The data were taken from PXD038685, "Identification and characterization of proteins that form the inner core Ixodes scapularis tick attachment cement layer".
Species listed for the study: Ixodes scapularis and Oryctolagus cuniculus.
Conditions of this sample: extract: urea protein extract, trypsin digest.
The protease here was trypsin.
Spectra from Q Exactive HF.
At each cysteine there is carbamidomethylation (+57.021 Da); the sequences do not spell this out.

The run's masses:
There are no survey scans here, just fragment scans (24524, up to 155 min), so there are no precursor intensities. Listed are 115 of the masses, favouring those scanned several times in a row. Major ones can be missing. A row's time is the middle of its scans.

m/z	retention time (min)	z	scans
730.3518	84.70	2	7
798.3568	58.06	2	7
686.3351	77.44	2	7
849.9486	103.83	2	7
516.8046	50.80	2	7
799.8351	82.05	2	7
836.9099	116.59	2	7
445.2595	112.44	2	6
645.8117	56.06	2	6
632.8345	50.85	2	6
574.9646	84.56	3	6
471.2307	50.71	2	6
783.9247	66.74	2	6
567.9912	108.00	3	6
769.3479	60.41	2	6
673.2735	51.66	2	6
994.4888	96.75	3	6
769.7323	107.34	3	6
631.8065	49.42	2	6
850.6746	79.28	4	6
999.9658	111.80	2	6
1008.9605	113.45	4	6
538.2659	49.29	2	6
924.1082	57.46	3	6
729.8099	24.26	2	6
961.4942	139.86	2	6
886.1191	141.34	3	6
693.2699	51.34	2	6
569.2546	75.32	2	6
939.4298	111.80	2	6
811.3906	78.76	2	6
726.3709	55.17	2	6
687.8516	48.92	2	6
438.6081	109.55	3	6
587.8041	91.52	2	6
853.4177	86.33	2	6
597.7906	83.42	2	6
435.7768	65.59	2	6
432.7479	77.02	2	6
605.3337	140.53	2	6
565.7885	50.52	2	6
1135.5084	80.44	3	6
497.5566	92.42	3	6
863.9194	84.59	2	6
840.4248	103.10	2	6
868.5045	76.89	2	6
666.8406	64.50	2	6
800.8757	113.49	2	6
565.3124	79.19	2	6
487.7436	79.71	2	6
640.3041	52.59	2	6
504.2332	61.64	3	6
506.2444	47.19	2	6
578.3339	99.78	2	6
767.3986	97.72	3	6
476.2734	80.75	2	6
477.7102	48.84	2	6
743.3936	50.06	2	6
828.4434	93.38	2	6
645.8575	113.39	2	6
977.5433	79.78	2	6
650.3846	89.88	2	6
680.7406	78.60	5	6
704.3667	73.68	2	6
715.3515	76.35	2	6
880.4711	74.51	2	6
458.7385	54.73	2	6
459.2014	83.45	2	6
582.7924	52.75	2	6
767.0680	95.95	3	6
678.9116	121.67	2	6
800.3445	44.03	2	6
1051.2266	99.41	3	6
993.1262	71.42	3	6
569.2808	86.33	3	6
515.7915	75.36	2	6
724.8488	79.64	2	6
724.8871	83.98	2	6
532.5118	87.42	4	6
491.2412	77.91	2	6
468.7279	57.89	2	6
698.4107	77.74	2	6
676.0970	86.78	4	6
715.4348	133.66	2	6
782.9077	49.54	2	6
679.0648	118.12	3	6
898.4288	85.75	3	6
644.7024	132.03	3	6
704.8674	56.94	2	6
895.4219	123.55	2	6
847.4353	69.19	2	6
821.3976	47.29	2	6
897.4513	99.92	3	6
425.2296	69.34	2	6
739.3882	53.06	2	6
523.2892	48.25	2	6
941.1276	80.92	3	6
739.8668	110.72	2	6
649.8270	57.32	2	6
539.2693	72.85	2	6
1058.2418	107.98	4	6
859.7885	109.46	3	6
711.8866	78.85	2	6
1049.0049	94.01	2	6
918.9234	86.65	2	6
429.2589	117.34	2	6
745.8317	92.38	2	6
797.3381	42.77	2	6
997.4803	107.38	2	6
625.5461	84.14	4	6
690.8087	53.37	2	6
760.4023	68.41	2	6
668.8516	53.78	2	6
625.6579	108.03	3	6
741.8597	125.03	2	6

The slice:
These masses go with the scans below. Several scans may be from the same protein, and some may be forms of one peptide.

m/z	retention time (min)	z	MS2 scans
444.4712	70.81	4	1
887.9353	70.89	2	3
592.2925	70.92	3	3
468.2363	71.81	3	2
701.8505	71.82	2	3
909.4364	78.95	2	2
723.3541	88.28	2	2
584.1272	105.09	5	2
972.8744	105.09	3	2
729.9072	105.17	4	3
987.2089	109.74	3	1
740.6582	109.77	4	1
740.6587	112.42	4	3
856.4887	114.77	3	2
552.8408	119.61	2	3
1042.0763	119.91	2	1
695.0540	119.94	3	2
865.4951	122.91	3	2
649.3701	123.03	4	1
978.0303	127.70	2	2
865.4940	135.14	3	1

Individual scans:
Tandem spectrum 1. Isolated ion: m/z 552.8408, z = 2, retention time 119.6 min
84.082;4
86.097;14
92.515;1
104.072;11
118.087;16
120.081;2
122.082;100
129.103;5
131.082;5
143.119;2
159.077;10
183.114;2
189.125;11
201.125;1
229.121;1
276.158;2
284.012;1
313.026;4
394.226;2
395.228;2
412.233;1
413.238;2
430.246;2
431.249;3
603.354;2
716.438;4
What each peak is:
mz,ion
118.09,y1 +V
189.13,y2 +A
276.16,y3 +S
603.35,b5
716.44,b6 +L
84.08,immonium K-NH3
86.10,immonium L/I
120.08,immonium F
Best hit: KVFLDLLSAV (confidence 99%)
From: Putative vitellogenin-2 (A0A4D5RG15)

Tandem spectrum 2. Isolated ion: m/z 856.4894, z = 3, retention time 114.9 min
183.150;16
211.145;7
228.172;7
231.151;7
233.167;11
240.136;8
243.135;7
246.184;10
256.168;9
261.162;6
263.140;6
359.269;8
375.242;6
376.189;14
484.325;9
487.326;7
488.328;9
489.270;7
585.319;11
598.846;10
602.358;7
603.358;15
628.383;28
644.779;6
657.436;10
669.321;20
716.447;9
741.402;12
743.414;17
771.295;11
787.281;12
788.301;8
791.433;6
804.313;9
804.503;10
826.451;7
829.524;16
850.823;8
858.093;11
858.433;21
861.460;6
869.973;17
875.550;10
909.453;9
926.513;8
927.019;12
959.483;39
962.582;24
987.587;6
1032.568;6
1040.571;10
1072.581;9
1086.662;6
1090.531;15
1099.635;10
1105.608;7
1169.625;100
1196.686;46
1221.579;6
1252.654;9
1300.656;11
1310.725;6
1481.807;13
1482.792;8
What each peak is:
mz,ion
246.18,y2 +VK
359.27,y3 +L
487.33,y4 +Q
657.44,y6 +GL
804.50,y7 +F
875.55,y8 +A
1099.64,y10 +H(ox)A
1196.69,y11 +P
598.85,y11^2+
1310.73,y12 +N
1481.81,y14 +GN
741.40,y14^2+
826.45,y16^2+ +AV
869.97,y17^2+ +S
926.51,y18^2+ +L
1040.57,y20^2+ +DL
228.17,b2 +KV
375.24,b3 +F
488.33,b4 +L
603.36,b5 +D
716.45,b6 +L
829.52,b7 +L
987.59,b9 +SA
1086.66,b10 +V
861.46,y17-NH3^2+
211.15,b2-NH3
1032.57,b20-NH3^2+
850.82,parent-NH3^3+
376.19,internal-FLD
927.02,y18^2+ M+1
Best hit: KVFLDLLSAVGNNPH(ox)AAFGLQLVK (confidence 45%)
From: Putative vitellogenin-2 (A0A4D5RG15), if the peptide is right

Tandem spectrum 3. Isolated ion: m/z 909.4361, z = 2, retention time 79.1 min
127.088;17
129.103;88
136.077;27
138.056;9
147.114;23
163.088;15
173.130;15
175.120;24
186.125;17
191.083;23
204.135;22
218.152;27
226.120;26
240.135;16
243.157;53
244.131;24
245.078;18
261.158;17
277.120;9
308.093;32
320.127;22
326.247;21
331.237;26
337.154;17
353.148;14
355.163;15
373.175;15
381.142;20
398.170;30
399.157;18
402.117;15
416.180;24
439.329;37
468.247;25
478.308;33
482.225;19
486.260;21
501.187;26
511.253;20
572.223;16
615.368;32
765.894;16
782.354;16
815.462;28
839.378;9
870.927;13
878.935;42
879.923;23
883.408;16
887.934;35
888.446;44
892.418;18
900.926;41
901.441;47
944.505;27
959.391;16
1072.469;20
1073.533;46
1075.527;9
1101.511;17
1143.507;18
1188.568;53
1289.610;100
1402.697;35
What each peak is:
mz,ion
147.11,y1 +K
218.15,y2 +A
331.24,y3 +L
478.31,y4 +F
615.37,y5 +H
1073.53,y9
1188.57,y10 +D
1289.61,y11 +T
1402.70,y12 +L
245.08,b2 +ED
416.18,b3 +K(carb)
129.10,y1-H2O
398.17,b3-H2O
399.16,b3-NH3
511.25,b4-H2O
900.93,parent-NH3^2+
Best hit: EDK(carb)LTDEEAEHFLAK (confidence 85%)
From: Putative vitellogenin-2 (A0A4D5RG15)

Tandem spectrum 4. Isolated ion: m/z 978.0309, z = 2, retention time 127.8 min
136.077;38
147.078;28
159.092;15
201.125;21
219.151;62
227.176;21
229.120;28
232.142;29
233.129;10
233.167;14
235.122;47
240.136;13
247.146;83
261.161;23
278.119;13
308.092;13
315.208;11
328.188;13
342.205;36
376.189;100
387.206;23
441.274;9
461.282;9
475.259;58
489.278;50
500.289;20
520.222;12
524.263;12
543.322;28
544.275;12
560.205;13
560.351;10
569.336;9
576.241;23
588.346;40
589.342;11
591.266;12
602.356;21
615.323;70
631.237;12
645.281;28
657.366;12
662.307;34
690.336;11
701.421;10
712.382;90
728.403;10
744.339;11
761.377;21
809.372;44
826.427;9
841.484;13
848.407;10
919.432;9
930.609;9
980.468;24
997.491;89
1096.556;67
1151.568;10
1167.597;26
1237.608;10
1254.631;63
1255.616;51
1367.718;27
What each peak is:
mz,ion
615.32,y6
712.38,y7 +P
826.43,y8 +N
997.49,y10 +GN
1096.56,y11 +V
1167.60,y12 +A
1254.63,y13 +S
1367.72,y14 +L
247.15,b2 +VF
475.26,b4 +LD
588.35,b5 +L
701.42,b6 +L
980.47,y10-NH3
1237.61,y13-NH3
841.48,b8-H2O
219.15,a2
560.35,a5
201.13,internal-LS
227.18,internal-LL
229.12,internal-LD
233.17,internal-FL-CO
235.12,internal-PH
261.16,internal-FL
342.21,internal-LDL
376.19,internal-FLD
524.26,internal-PHAAF
Best hit: VFLDLLSAVGNNPHAAFGL (confidence 99%)
From: Putative vitellogenin-2 (A0A4D5RG15)

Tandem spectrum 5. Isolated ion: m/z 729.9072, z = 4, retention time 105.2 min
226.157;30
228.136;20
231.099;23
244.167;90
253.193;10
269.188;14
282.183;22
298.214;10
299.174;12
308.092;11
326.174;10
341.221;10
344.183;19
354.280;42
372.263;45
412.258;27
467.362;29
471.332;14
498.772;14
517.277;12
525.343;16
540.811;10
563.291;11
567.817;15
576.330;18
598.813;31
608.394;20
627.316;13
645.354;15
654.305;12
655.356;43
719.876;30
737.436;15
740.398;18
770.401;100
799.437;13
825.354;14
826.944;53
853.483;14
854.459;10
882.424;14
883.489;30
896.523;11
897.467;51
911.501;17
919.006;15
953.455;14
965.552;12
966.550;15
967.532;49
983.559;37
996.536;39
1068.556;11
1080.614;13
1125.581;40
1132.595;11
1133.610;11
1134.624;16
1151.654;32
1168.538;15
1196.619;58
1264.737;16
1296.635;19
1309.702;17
What each peak is:
mz,ion
244.17,y2 +PK
372.26,y3 +K
471.33,y4 +V
608.39,y5 +H
737.44,y6 +E
897.47,y7 +C
996.54,y8 +V
498.77,y8^2+
1125.58,y9 +E
563.29,y9^2+
1196.62,y10 +A
598.81,y10^2+
1309.70,y11 +L
655.36,y11^2+
719.88,y12^2+ +E
770.40,y13^2+ +T
826.94,y14^2+ +L
883.49,y15^2+ +L
919.01,y16^2+ +A
967.53,y17^2+ +P
645.35,y17^3+
1132.60,y20^2+ +ENS
911.50,y24^3+
298.21,b3 +LAL
412.26,b4 +N
525.34,b5 +L
896.52,b8 +KEN
983.56,b9 +S
1080.61,b10 +P
540.81,b10^2+
1151.65,b11 +A
576.33,b11^2+
1264.74,b12 +L
226.16,y2-H2O
965.55,b9-H2O
1134.62,b11-NH3
567.82,b11-NH3^2+
228.14,internal-LN
231.10,internal-TE
282.18,internal-PAL
299.17,internal-ALN
326.17,internal-LTE-H2O
341.22,internal-LNL
344.18,internal-LTE
Best hit: LALNLKENSPALLTELAEVCEHVKPK (confidence 99%)
From: Putative vitellogenin-2 (A0A4D5RG15)

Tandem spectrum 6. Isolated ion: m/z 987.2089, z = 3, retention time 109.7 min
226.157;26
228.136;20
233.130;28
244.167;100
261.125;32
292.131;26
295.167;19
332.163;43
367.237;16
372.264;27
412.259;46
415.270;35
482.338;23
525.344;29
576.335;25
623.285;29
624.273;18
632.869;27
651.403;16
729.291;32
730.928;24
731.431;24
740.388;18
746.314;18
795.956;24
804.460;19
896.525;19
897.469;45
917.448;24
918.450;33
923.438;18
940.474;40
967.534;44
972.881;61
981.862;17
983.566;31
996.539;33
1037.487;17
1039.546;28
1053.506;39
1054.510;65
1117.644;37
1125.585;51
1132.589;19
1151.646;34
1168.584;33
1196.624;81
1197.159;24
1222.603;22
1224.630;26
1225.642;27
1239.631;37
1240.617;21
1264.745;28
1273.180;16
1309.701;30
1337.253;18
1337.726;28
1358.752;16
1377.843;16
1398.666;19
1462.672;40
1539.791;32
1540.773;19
Compared with scan 5, this peptide measures about 43.01 Da heavier. Shared peaks include that scan's b4, b5, b8, b9, b11, b11^2+, b12 and y2. Shifted by that mass: that scan's y3 to 415.27, y5 to 651.40, y7 to 940.47, y8 to 1039.55, y9 to 1168.58.
What each peak is:
mz,ion
244.17,y2 +PK
415.27,y3 +K(carb)
651.40,y5 +HV
940.47,y7 +CE
1039.55,y8 +V
1168.58,y9 +E
1239.63,y10 +A
412.26,b4
525.34,b5 +L
896.53,b8 +KEN
983.57,b9 +S
1151.65,b11 +PA
576.34,b11^2+
1264.75,b12 +L
632.87,b12^2+
804.46,b15^2+ +LTE
1273.18,b23^2+
226.16,y2-H2O
923.44,y7-NH3
1222.60,y10-NH3
730.93,b14-H2O^2+
731.43,b14-NH3^2+
795.96,b15-NH3^2+
Best hit: LALNLKENSPALLTELAEVCEHVK(carb)PK (confidence 85%)
From: Putative vitellogenin-2 (A0A4D5RG15)

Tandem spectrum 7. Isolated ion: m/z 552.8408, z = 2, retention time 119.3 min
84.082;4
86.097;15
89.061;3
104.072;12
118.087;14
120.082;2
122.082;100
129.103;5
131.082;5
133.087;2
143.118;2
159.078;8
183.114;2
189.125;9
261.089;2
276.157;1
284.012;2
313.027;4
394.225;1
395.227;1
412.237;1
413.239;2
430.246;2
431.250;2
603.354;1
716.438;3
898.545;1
Same precursor as scan 1 and at about the same time. The peaks in common include that scan's b5, b6, y1, y2 and y3.
What each peak is:
mz,ion
118.09,y1 +V
189.13,y2 +A
276.16,y3 +S
603.35,b5
716.44,b6 +L
898.55,b8-H2O
84.08,immonium K-NH3
86.10,immonium L/I
120.08,immonium F
Best hit: KVFLDLLSAV (confidence 99%)
From: Putative vitellogenin-2 (A0A4D5RG15)

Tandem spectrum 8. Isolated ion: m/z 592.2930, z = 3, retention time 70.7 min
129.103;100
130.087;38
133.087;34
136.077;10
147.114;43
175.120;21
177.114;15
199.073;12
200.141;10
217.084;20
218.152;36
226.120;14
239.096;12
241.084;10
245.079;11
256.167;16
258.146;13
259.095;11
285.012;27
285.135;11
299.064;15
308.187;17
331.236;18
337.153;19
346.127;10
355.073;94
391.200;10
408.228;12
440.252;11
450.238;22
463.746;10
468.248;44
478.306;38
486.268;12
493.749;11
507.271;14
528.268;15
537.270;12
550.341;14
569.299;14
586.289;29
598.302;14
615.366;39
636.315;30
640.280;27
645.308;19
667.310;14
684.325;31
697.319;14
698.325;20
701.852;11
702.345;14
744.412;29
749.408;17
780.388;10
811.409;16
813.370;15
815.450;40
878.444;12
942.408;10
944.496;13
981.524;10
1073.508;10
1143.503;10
Compared with scan 3, the neutral mass is about 43.00 Da lighter. Recurring here: scan 3's b2, y1, y2, y3, y4 and y5.
What each peak is:
mz,ion
147.11,y1 +K
218.15,y2 +A
331.24,y3 +L
478.31,y4 +F
615.37,y5 +H
308.19,y5^2+
744.41,y6 +E
815.45,y7 +A
408.23,y7^2+
944.50,y8 +E
537.27,y9^2+ +E
645.31,y11^2+ +TD
701.85,y12^2+ +L
245.08,b2 +ED
129.10,y1-H2O
130.09,y1-NH3
200.14,y2-H2O
463.75,y8-H2O^2+
528.27,y9-H2O^2+
468.25,b4-H2O
569.30,b5-H2O
684.33,b6-H2O
813.37,b7-H2O
942.41,b8-H2O
640.28,b11-H2O^2+
217.08,a2
586.29,parent-H2O^3+
241.08,internal-EE-H2O
259.10,internal-EE
285.14,internal-HF
346.13,internal-TDE
Best hit: EDKLTDEEAEHFLAK (confidence 99%)
From: Putative vitellogenin-2 (A0A4D5RG15)

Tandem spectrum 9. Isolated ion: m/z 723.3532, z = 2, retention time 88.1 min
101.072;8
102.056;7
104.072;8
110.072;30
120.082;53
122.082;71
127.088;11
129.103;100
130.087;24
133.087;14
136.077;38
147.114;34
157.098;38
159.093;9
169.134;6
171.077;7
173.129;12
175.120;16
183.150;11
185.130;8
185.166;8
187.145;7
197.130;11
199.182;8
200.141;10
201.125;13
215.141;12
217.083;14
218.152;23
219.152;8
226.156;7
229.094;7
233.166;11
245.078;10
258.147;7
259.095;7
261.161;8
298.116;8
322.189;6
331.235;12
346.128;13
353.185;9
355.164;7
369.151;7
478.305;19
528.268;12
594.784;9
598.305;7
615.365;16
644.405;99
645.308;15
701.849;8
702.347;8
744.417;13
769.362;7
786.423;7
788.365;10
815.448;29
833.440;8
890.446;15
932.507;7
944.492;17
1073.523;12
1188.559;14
Compared with scan 3, the neutral mass is about 372.17 Da lighter. Recurring here: that scan's y1, y2, y3, y4, y5, y9 and y10.
What each peak is:
mz,ion
147.11,y1 +K
218.15,y2 +A
331.24,y3 +L
478.31,y4 +F
615.37,y5 +H
744.42,y6 +E
815.45,y7 +A
944.49,y8 +E
1073.52,y9 +E
1188.56,y10 +D
594.78,y10^2+
645.31,y11^2+ +T
157.10,b1 +(carb)-L
258.15,b2 +T
130.09,y1-NH3
200.14,y2-H2O
201.13,y2-NH3
528.27,y9-H2O^2+
355.16,b3-H2O
129.10,a1
185.13,internal-LA
217.08,internal-TD
233.17,internal-FL-CO
245.08,internal-DE
259.10,internal-EE
261.16,internal-FL
346.13,internal-TDE
102.06,immonium E
110.07,immonium H
120.08,immonium F
219.15,y2 M+1
Best hit: (carb)-LTDEEAEHFLAK (confidence 90%)
From: Putative vitellogenin-2 (A0A4D5RG15)

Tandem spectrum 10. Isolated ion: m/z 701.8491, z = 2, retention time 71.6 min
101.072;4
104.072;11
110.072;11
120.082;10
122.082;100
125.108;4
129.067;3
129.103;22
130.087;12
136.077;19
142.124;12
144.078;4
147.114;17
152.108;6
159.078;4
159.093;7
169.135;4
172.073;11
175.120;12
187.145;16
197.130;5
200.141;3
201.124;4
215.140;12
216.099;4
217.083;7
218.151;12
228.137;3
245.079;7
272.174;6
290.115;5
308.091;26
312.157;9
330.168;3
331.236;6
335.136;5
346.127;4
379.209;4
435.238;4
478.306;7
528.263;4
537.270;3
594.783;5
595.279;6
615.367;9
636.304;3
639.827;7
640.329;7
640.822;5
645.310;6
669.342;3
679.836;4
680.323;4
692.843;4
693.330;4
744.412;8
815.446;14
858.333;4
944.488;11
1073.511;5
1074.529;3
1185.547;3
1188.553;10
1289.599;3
Relative to scan 9, this peptide measures about 43.01 Da lighter. Recurring here: that scan's y4, y5, y6, y7, y8, y10, y10^2+ and y11^2+. Shifted by that mass: that scan's b2 to 215.14.
What each peak is:
mz,ion
147.11,y1 +K
218.15,y2 +A
331.24,y3 +L
478.31,y4 +F
615.37,y5 +H
744.41,y6 +E
815.45,y7 +A
944.49,y8 +E
537.27,y9^2+ +E
1188.55,y10 +D
594.78,y10^2+
1289.60,y11 +T
645.31,y11^2+
215.14,b2 +LT
330.17,b3 +D
1185.55,b10
129.10,y1-H2O
130.09,y1-NH3
200.14,y2-H2O
201.12,y2-NH3
528.26,y9-H2O^2+
636.30,y11-H2O^2+
197.13,b2-H2O
312.16,b3-H2O
187.15,a2
692.84,parent-H2O^2+
693.33,parent-NH3^2+
346.13,internal-TDE
110.07,immonium H
120.08,immonium F
595.28,y10^2+ M+1
Best hit: LTDEEAEHFLAK (confidence 99%)
From: Putative vitellogenin-2 (A0A4D5RG15)

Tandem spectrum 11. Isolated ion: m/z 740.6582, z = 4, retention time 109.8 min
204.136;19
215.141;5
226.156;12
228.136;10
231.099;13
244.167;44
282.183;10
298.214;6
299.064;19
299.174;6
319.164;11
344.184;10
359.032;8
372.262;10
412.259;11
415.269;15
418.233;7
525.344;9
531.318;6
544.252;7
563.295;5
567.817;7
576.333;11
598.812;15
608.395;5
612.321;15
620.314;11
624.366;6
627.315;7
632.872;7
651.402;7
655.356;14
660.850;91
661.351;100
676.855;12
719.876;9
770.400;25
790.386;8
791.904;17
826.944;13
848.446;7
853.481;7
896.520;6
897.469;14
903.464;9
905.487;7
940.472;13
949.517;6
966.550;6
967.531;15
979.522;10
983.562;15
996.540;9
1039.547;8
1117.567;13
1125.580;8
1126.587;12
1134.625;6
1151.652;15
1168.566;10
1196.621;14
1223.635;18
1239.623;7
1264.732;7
Same neutral mass and time as scan 6, whose b12^2+, y2, y3, y5, y7, y8, y9 and y10 are here too. So this is probably the same peptide, although on its own this scan gives no match.
What each peak is: none made
Best hit: none found

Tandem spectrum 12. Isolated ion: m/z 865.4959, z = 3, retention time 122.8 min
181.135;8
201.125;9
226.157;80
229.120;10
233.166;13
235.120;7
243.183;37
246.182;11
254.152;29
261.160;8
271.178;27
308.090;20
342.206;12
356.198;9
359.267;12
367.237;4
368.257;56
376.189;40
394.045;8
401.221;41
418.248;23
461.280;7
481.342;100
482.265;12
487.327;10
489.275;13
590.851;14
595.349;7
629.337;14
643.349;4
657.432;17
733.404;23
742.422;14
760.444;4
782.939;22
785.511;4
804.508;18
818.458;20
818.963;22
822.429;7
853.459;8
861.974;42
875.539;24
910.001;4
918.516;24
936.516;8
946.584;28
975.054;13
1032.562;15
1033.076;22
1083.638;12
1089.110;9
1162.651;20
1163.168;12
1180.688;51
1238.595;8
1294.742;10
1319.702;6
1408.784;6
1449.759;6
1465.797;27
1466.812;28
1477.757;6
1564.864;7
What each peak is:
mz,ion
246.18,y2 +VK
359.27,y3 +L
487.33,y4 +Q
657.43,y6 +GL
804.51,y7 +F
875.54,y8 +A
946.58,y9 +A
1083.64,y10 +H
1180.69,y11 +P
590.85,y11^2+
1294.74,y12 +N
1408.78,y13 +N
1465.80,y14 +G
733.40,y14^2+
1564.86,y15 +V
782.94,y15^2+
818.46,y16^2+ +A
861.97,y17^2+ +S
918.52,y18^2+ +L
975.05,y19^2+ +L
1032.56,y20^2+ +D
1089.11,y21^2+ +L
1162.65,y22^2+ +F
271.18,b2 +K(carb)V
418.25,b3 +F
853.46,y17-NH3^2+
910.00,y18-NH3^2+
254.15,b2-NH3
401.22,b3-NH3
629.34,b5-NH3
742.42,b6-NH3
243.18,a2
201.13,internal-LS
229.12,internal-LD
233.17,internal-FL-CO
235.12,internal-PH
261.16,internal-FL
342.21,internal-LDL
376.19,internal-FLD
489.28,internal-FLDL
818.96,y16^2+ M+1
1466.81,y14 M+1
Best hit: K(carb)VFLDLLSAVGNNPHAAFGLQLVK (confidence 85%)
From: Putative vitellogenin-2 (A0A4D5RG15)

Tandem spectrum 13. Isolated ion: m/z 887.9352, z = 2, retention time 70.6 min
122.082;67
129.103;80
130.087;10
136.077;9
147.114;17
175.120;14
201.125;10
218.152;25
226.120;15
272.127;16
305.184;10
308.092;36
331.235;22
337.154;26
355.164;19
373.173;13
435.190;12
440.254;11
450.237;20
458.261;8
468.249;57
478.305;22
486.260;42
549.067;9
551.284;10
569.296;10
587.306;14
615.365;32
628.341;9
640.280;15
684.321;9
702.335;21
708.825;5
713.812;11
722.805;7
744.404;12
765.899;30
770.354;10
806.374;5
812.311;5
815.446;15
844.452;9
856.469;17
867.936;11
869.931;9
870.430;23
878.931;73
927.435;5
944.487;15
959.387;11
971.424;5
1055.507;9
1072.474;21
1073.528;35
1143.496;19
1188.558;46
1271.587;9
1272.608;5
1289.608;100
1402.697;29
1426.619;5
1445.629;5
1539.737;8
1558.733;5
Same neutral mass as scan 8, at another charge and at about the same time. The peaks in common include that scan's y1, y2, y3, y4, y5, y6, y7 and y8.
What each peak is:
mz,ion
147.11,y1 +K
218.15,y2 +A
331.24,y3 +L
478.31,y4 +F
615.37,y5 +H
744.40,y6 +E
815.45,y7 +A
944.49,y8 +E
1073.53,y9 +E
1188.56,y10 +D
1289.61,y11 +T
1402.70,y12 +L
765.90,y13^2+ +K
373.17,b3 +EDK
486.26,b4 +L
587.31,b5 +T
702.34,b6 +D
129.10,y1-H2O
130.09,y1-NH3
201.13,y2-NH3
1271.59,y11-H2O
355.16,b3-H2O
468.25,b4-H2O
569.30,b5-H2O
684.32,b6-H2O
640.28,b11-H2O^2+
1426.62,b12-H2O
713.81,b12-H2O^2+
770.35,b13-H2O^2+
806.37,b14-NH3^2+
458.26,a4
878.93,parent-H2O^2+
Best hit: EDKLTDEEAEHFLAK (confidence 99%)
From: Putative vitellogenin-2 (A0A4D5RG15)

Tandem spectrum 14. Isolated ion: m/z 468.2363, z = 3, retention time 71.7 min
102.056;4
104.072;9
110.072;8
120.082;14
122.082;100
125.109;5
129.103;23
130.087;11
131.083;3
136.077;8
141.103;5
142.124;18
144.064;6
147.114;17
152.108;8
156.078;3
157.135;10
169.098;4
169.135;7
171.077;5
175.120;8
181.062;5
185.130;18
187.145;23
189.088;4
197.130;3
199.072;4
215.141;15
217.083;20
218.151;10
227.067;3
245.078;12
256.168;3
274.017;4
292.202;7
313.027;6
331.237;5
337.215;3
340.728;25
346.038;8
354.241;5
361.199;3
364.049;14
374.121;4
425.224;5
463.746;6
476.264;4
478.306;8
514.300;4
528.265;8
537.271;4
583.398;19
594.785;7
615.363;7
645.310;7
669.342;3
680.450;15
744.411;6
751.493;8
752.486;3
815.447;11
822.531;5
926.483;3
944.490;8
The same neutral mass as scan 10, at another charge and at about the same time. Shared peaks include that scan's y4, y5, y6, y7, y8, y9^2+, y10^2+ and y11^2+.
What each peak is:
mz,ion
147.11,y1 +K
218.15,y2 +A
331.24,y3 +L
478.31,y4 +F
615.36,y5 +H
744.41,y6 +E
815.45,y7 +A
944.49,y8 +E
537.27,y9^2+ +E
594.79,y10^2+ +D
645.31,y11^2+ +T
215.14,b2 +LT
129.10,y1-H2O
130.09,y1-NH3
926.48,y8-H2O
463.75,y8-H2O^2+
528.27,y9-H2O^2+
197.13,b2-H2O
187.15,a2
374.12,internal-DEE
102.06,immonium E
110.07,immonium H
120.08,immonium F
Best hit: LTDEEAEHFLAK (confidence 99%)
From: Putative vitellogenin-2 (A0A4D5RG15)

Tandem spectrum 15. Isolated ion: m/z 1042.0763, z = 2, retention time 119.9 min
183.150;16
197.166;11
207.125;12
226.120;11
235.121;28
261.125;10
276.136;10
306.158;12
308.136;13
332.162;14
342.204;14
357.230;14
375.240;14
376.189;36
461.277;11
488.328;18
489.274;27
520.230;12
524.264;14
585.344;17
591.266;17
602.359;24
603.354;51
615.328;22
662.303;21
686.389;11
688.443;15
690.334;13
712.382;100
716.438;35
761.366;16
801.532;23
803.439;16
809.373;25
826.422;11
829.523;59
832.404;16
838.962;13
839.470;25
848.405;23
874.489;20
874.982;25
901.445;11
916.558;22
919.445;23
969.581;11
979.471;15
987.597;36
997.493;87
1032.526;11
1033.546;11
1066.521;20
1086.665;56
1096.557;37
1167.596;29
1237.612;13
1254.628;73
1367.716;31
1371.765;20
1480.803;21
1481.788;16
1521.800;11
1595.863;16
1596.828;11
Relative to scan 4, this peptide measures about 128.09 Da heavier. The peaks in common include that scan's y6, y7, y8, y10, y11, y12, y13 and y14. Moved by the same mass: that scan's b2 to 375.24 (b3 here), b4 to 603.35 (b5 here), b5 to 716.44 (b6 here), b6 to 829.52 (b7 here).
What each peak is:
mz,ion
615.33,y6
712.38,y7 +P
826.42,y8 +N
997.49,y10 +GN
1096.56,y11 +V
1167.60,y12 +A
1254.63,y13 +S
1367.72,y14 +L
1480.80,y15 +L
375.24,b3 +KVF
488.33,b4 +L
603.35,b5 +D
716.44,b6 +L
829.52,b7 +L
916.56,b8 +S
987.60,b9 +A
1086.67,b10 +V
1371.77,b13 +GNN
686.39,b13^2+
803.44,b15^2+ +PH
838.96,b16^2+ +A
874.49,b17^2+ +A
1237.61,y13-NH3
357.23,b3-H2O
585.34,b5-H2O
969.58,b9-H2O
688.44,a6
801.53,a7
207.13,internal-PH-CO
235.12,internal-PH
276.14,internal-AFG
306.16,internal-PHA
342.20,internal-LDL
376.19,internal-FLD
489.27,internal-FLDL
524.26,internal-PHAAF
839.47,b16^2+ M+1
Best hit: KVFLDLLSAVGNNPHAAFGL (confidence 99%)
From: Putative vitellogenin-2 (A0A4D5RG15)

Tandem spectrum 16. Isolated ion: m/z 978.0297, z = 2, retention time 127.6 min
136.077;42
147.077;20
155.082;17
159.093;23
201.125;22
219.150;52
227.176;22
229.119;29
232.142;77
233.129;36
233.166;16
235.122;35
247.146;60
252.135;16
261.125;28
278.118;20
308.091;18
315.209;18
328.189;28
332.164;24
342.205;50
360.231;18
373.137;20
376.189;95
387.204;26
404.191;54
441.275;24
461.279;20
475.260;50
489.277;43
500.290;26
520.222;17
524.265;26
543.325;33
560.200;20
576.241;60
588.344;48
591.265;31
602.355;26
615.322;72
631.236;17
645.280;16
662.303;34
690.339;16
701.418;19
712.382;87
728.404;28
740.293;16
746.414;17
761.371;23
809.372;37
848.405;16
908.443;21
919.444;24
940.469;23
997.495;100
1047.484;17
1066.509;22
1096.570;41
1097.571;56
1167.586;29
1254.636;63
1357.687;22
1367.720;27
Same precursor as scan 4 and at about the same time. The peaks in common include that scan's b6, y6, y7, y10, y11, y12, y13 and y14.
What each peak is:
mz,ion
615.32,y6
712.38,y7 +P
940.47,y9 +NN
997.50,y10 +G
1096.57,y11 +V
1167.59,y12 +A
1254.64,y13 +S
1367.72,y14 +L
247.15,b2 +VF
360.23,b3 +L
475.26,b4 +D
588.34,b5 +L
701.42,b6 +L
219.15,a2
342.21,internal-LDL
376.19,internal-FLD
489.28,internal-FLDL
524.27,internal-PHAAF
Best hit: VFLDLLSAVGNNPHAAFGL (confidence 99%)
From: Putative vitellogenin-2 (A0A4D5RG15)

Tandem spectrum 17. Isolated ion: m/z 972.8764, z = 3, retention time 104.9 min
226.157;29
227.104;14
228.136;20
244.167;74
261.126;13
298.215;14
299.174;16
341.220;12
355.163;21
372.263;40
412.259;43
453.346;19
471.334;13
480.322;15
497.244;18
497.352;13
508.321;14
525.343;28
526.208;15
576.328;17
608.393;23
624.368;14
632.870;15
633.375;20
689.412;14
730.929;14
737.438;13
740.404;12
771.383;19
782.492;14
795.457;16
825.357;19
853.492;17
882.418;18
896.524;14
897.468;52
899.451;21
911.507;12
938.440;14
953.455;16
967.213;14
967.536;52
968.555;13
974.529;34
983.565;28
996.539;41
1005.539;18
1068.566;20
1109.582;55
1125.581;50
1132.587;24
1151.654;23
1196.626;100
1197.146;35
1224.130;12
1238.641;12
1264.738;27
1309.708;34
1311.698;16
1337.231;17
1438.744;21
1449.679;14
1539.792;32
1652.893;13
The same neutral mass as scan 5, in a different charge state and at about the same time. Shared peaks include that scan's y7, y8, y9, y10, y11, y17^2+, y20^2+ and y24^3+.
What each peak is:
mz,ion
244.17,y2 +PK
372.26,y3 +K
471.33,y4 +V
608.39,y5 +H
737.44,y6 +E
897.47,y7 +C
996.54,y8 +V
1125.58,y9 +E
1196.63,y10 +A
1309.71,y11 +L
1438.74,y12 +E
1539.79,y13 +T
1652.89,y14 +L
967.54,y17^2+ +PAL
1132.59,y20^2+ +ENS
911.51,y24^3+
298.22,b3 +LAL
412.26,b4 +N
525.34,b5 +L
782.49,b7 +KE
896.52,b8 +N
983.57,b9 +S
1151.65,b11 +PA
576.33,b11^2+
1264.74,b12 +L
632.87,b12^2+
689.41,b13^2+ +L
1337.23,b24^2+
226.16,y2-H2O
508.32,b5-NH3
624.37,b12-NH3^2+
730.93,b14-H2O^2+
795.46,b15-H2O^2+
497.35,a5
967.21,parent-NH3^3+
228.14,internal-LN
299.17,internal-ALN
341.22,internal-LNL
526.21,internal-VCEH
633.38,b12^2+ M+1
Best hit: LALNLKENSPALLTELAEVCEHVKPK (confidence 99%)
From: Putative vitellogenin-2 (A0A4D5RG15)

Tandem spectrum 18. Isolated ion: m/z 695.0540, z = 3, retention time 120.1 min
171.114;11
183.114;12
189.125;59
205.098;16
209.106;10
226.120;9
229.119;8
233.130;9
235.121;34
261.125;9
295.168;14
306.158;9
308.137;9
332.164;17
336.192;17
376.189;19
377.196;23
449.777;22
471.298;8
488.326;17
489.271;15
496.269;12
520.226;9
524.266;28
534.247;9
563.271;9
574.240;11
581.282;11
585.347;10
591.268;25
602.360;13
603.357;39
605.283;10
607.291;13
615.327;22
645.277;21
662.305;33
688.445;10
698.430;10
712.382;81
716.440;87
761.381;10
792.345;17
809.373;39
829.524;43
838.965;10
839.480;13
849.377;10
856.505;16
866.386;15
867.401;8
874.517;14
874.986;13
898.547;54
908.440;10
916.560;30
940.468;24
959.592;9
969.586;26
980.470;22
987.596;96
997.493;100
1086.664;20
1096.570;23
Same neutral mass as scan 15, in a different charge state and at about the same time. Recurring here: that scan's b8, b9, b10, b16^2+, y6, y7, y10 and y11.
What each peak is:
mz,ion
189.13,y2 +GL
336.19,y3 +F
615.33,y6 +HAA
712.38,y7 +P
940.47,y9 +NN
997.49,y10 +G
1096.57,y11 +V
488.33,b4
603.36,b5 +D
716.44,b6 +L
829.52,b7 +L
916.56,b8 +S
987.60,b9 +A
1086.66,b10 +V
838.97,b16^2+
171.11,y2-H2O
980.47,y10-NH3
471.30,b4-NH3
585.35,b5-H2O
698.43,b6-H2O
898.55,b8-H2O
449.78,b8-H2O^2+
969.59,b9-H2O
688.45,a6
205.10,internal-FG
209.11,internal-HA
229.12,internal-LD
235.12,internal-PH
306.16,internal-PHA
376.19,internal-FLD
377.20,internal-PHAA
489.27,internal-FLDL
524.27,internal-PHAAF
Best hit: KVFLDLLSAVGNNPHAAFGL (confidence 99%)
From: Putative vitellogenin-2 (A0A4D5RG15)

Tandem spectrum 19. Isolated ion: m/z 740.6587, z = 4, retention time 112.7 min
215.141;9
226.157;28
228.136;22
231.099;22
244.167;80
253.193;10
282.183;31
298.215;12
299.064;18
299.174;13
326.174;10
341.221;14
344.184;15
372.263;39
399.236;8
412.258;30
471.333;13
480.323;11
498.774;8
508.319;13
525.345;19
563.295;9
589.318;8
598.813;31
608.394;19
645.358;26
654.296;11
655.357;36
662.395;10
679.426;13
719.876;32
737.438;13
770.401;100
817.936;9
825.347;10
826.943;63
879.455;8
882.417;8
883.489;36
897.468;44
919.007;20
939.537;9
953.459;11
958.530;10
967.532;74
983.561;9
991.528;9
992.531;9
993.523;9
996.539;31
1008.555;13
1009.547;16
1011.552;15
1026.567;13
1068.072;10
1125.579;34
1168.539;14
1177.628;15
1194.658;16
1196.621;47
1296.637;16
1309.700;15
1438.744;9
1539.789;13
The same neutral mass as scan 6, in a different charge state, but 3 min later. A modification may sit on another residue here, which would move the fragments between the two sites. Recurring here: that scan's b4, b5 and y2.
What each peak is:
mz,ion
244.17,y2 +PK
372.26,y3 +K
471.33,y4 +V
608.39,y5 +H
737.44,y6 +E
897.47,y7 +C
996.54,y8 +V
498.77,y8^2+
1125.58,y9 +E
563.30,y9^2+
1196.62,y10 +A
598.81,y10^2+
1309.70,y11 +L
655.36,y11^2+
1438.74,y12 +E
719.88,y12^2+
1539.79,y13 +T
770.40,y13^2+
826.94,y14^2+ +L
883.49,y15^2+ +L
919.01,y16^2+ +A
967.53,y17^2+ +P
645.36,y17^3+
1068.07,y19^2+ +NS
298.22,b3 +LAL
412.26,b4 +N
525.35,b5 +L
939.54,b8 +K(carb)EN
1026.57,b9 +S
1194.66,b11 +PA
226.16,y2-H2O
879.46,y7-H2O
817.94,y14-H2O^2+
958.53,y17-H2O^2+
508.32,b5-NH3
679.43,b6-NH3
1008.56,b9-H2O
1009.55,b9-NH3
1177.63,b11-NH3
215.14,internal-LT
228.14,internal-LN
231.10,internal-TE
282.18,internal-PAL
299.17,internal-ALN
326.17,internal-LTE-H2O
341.22,internal-LNL
344.18,internal-LTE
399.24,internal-NLK(carb)
Best hit: LALNLK(carb)ENSPALLTELAEVCEHVKPK (confidence 85%)
From: Putative vitellogenin-2 (A0A4D5RG15)

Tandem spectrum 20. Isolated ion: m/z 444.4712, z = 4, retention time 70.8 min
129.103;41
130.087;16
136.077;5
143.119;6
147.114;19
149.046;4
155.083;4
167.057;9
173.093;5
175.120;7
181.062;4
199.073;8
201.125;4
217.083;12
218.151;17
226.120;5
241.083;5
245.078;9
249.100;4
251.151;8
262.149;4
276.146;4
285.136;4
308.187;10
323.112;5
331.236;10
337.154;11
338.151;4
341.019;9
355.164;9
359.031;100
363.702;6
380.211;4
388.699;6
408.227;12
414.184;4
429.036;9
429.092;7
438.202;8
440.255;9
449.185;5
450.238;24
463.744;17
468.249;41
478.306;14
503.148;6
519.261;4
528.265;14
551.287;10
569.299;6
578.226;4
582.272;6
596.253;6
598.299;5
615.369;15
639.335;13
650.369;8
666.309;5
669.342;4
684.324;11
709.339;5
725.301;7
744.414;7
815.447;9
Same neutral mass as scan 13, at another charge and at about the same time. Recurring here: scan 13's y1, y2, y3, y4, y5, y6 and y7.
What each peak is:
mz,ion
147.11,y1 +K
218.15,y2 +A
331.24,y3 +L
478.31,y4 +F
615.37,y5 +H
308.19,y5^2+
744.41,y6 +E
815.45,y7 +A
408.23,y7^2+
245.08,b2 +ED
129.10,y1-H2O
130.09,y1-NH3
201.13,y2-NH3
363.70,y6-H2O^2+
463.74,y8-H2O^2+
528.27,y9-H2O^2+
355.16,b3-H2O
468.25,b4-H2O
569.30,b5-H2O
684.32,b6-H2O
217.08,a2
Best hit: EDKLTDEEAEHFLAK (confidence 99%)
From: Putative vitellogenin-2 (A0A4D5RG15)

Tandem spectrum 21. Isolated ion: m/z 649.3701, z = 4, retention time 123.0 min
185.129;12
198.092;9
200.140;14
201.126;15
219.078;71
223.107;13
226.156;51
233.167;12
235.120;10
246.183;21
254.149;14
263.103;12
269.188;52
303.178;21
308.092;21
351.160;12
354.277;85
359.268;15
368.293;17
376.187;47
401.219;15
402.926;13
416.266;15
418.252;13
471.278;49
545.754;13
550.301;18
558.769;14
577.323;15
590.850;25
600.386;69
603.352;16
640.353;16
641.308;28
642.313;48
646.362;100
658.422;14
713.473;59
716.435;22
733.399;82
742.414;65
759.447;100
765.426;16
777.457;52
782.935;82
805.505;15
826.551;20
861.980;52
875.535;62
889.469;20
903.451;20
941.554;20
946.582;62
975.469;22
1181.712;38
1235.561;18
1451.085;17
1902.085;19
What each peak is:
mz,ion
246.18,y2 +VK
359.27,y3 +L
875.54,y8
946.58,y9 +A
590.85,y11^2+ +PH
733.40,y14^2+ +GNN
782.94,y15^2+ +V
861.98,y17^2+ +SA
418.25,b3 +K(carb)VF
646.36,b5 +LD
759.45,b6 +L
550.30,b15^3+
254.15,b2-NH3
401.22,b3-NH3
742.41,b6-NH3
941.55,b8-H2O
471.28,b8-H2O^2+
201.13,internal-LS
235.12,internal-PH
376.19,internal-FLD
Best hit: K(carb)VFLDLLSAVGNNPHAAFGLQLVK (confidence 35%) or (carb)-KVFLDLLSAVGNNPHAAFGLQLVK (confidence 5%)
From: Putative vitellogenin-2 (A0A4D5RG15), if the peptide is right

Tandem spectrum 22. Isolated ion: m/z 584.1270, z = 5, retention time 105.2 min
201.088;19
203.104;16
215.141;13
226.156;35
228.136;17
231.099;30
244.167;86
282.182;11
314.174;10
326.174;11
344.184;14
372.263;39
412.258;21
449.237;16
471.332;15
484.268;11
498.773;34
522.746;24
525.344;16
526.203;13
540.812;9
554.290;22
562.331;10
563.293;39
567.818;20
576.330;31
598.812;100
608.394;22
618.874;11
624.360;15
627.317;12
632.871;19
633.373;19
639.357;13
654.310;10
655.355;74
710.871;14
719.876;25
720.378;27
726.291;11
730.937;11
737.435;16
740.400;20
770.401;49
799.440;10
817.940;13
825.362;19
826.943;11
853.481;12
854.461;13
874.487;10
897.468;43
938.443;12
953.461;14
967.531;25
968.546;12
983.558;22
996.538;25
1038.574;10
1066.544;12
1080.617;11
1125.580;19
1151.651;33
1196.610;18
The same neutral mass as scan 5, in a different charge state and at about the same time. Shared peaks include scan 5's y9^2+, y10, y10^2+, y11^2+, y12^2+, y13^2+, y14^2+ and y17^2+.
What each peak is:
mz,ion
244.17,y2 +PK
372.26,y3 +K
471.33,y4 +V
608.39,y5 +H
737.44,y6 +E
897.47,y7 +C
449.24,y7^2+
996.54,y8 +V
498.77,y8^2+
1125.58,y9 +E
563.29,y9^2+
1196.61,y10 +A
598.81,y10^2+
655.36,y11^2+ +L
719.88,y12^2+ +E
770.40,y13^2+ +T
826.94,y14^2+ +L
967.53,y17^2+ +PAL
412.26,b4
525.34,b5 +L
983.56,b9
1080.62,b10 +P
540.81,b10^2+
1151.65,b11 +A
576.33,b11^2+
632.87,b12^2+ +L
226.16,y2-H2O
554.29,y9-H2O^2+
710.87,y12-H2O^2+
817.94,y14-H2O^2+
874.49,y15-H2O^2+
567.82,b11-NH3^2+
624.36,b12-NH3^2+
730.94,b14-H2O^2+
201.09,internal-AE
203.10,internal-TE-CO
215.14,internal-LT
228.14,internal-LN
231.10,internal-TE
282.18,internal-PAL
314.17,internal-ELA
326.17,internal-LTE-H2O
344.18,internal-LTE
633.37,b12^2+ M+1
720.38,y12^2+ M+1
Best hit: LALNLKENSPALLTELAEVCEHVKPK (confidence 99%)
From: Putative vitellogenin-2 (A0A4D5RG15)

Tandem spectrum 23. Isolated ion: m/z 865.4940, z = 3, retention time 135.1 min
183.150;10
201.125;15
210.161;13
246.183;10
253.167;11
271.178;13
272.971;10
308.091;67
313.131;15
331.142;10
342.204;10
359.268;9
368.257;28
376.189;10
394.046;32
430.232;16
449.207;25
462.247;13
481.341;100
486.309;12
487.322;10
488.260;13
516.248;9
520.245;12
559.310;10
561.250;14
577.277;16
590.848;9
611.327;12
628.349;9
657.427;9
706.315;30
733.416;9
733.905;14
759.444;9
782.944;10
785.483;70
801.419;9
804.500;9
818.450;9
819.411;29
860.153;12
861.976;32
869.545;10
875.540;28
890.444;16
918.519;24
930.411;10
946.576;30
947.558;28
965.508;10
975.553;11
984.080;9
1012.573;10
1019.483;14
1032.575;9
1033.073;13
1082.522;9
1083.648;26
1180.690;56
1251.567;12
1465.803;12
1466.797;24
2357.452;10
Same precursor as scan 12, but 12 min later. Shared peaks include scan 12's y11^2+, y14, y14^2+, y15^2+, y16^2+, y17^2+, y18^2+ and y20^2+.
What each peak is:
mz,ion
246.18,y2 +VK
359.27,y3 +L
487.32,y4 +Q
657.43,y6 +GL
804.50,y7 +F
875.54,y8 +A
946.58,y9 +A
1083.65,y10 +H
1180.69,y11 +P
590.85,y11^2+
1465.80,y14 +GNN
733.42,y14^2+
782.94,y15^2+ +V
818.45,y16^2+ +A
861.98,y17^2+ +S
918.52,y18^2+ +L
1032.58,y20^2+ +DL
271.18,b2 +K(carb)V
759.44,b6
253.17,b2-H2O
628.35,b5-H2O
1012.57,b9-H2O
342.20,internal-LDL
376.19,internal-FLD
1033.07,y20^2+ M+1
Best hit: K(carb)VFLDLLSAVGNNPHAAFGLQLVK (confidence 75%) or (carb)-KVFLDLLSAVGNNPHAAFGLQLVK (confidence 15%)
From: Putative vitellogenin-2 (A0A4D5RG15)

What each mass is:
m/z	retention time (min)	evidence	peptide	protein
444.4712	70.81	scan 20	EDKLTDEEAEHFLAK	Putative vitellogenin-2 (A0A4D5RG15)
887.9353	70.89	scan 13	EDKLTDEEAEHFLAK	Putative vitellogenin-2 (A0A4D5RG15)
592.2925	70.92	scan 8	EDKLTDEEAEHFLAK	Putative vitellogenin-2 (A0A4D5RG15)
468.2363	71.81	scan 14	LTDEEAEHFLAK	Putative vitellogenin-2 (A0A4D5RG15)
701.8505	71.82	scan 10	LTDEEAEHFLAK	Putative vitellogenin-2 (A0A4D5RG15)
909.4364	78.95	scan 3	EDK(carb)LTDEEAEHFLAK	Putative vitellogenin-2 (A0A4D5RG15)
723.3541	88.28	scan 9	(carb)-LTDEEAEHFLAK	Putative vitellogenin-2 (A0A4D5RG15)
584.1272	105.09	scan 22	LALNLKENSPALLTELAEVCEHVKPK	Putative vitellogenin-2 (A0A4D5RG15)
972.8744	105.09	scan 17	LALNLKENSPALLTELAEVCEHVKPK	Putative vitellogenin-2 (A0A4D5RG15)
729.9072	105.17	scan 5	LALNLKENSPALLTELAEVCEHVKPK	Putative vitellogenin-2 (A0A4D5RG15)
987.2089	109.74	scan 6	LALNLKENSPALLTELAEVCEHVK(carb)PK	Putative vitellogenin-2 (A0A4D5RG15)
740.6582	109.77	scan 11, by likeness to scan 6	LALNLKENSPALLTELAEVCEHVK(carb)PK	Putative vitellogenin-2 (A0A4D5RG15)
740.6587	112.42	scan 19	LALNLK(carb)ENSPALLTELAEVCEHVKPK	Putative vitellogenin-2 (A0A4D5RG15)
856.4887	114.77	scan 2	KVFLDLLSAVGNNPH(ox)AAFGLQLVK (only a guess)	Putative vitellogenin-2 (A0A4D5RG15), if the peptide is right
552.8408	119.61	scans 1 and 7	KVFLDLLSAV	Putative vitellogenin-2 (A0A4D5RG15)
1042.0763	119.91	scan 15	KVFLDLLSAVGNNPHAAFGL	Putative vitellogenin-2 (A0A4D5RG15)
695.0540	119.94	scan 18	KVFLDLLSAVGNNPHAAFGL	Putative vitellogenin-2 (A0A4D5RG15)
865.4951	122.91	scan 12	K(carb)VFLDLLSAVGNNPHAAFGLQLVK	Putative vitellogenin-2 (A0A4D5RG15)
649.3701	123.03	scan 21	K(carb)VFLDLLSAVGNNPHAAFGLQLVK (only a guess)	Putative vitellogenin-2 (A0A4D5RG15), if the peptide is right
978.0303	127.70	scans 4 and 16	VFLDLLSAVGNNPHAAFGL	Putative vitellogenin-2 (A0A4D5RG15)
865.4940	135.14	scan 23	K(carb)VFLDLLSAVGNNPHAAFGLQLVK (site uncertain)	Putative vitellogenin-2 (A0A4D5RG15)

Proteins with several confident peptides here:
- Scans 1, 3, 4, 5, 6, 7, 8, 9, 10, 12, 13, 14, 15, 16, 17, 18, 19, 20, 22 and 23: 7 peptides of Putative vitellogenin-2 (A0A4D5RG15). These scans cover residues 385-449 of its 1537 residues. Scans 2 and 21 may belong here too.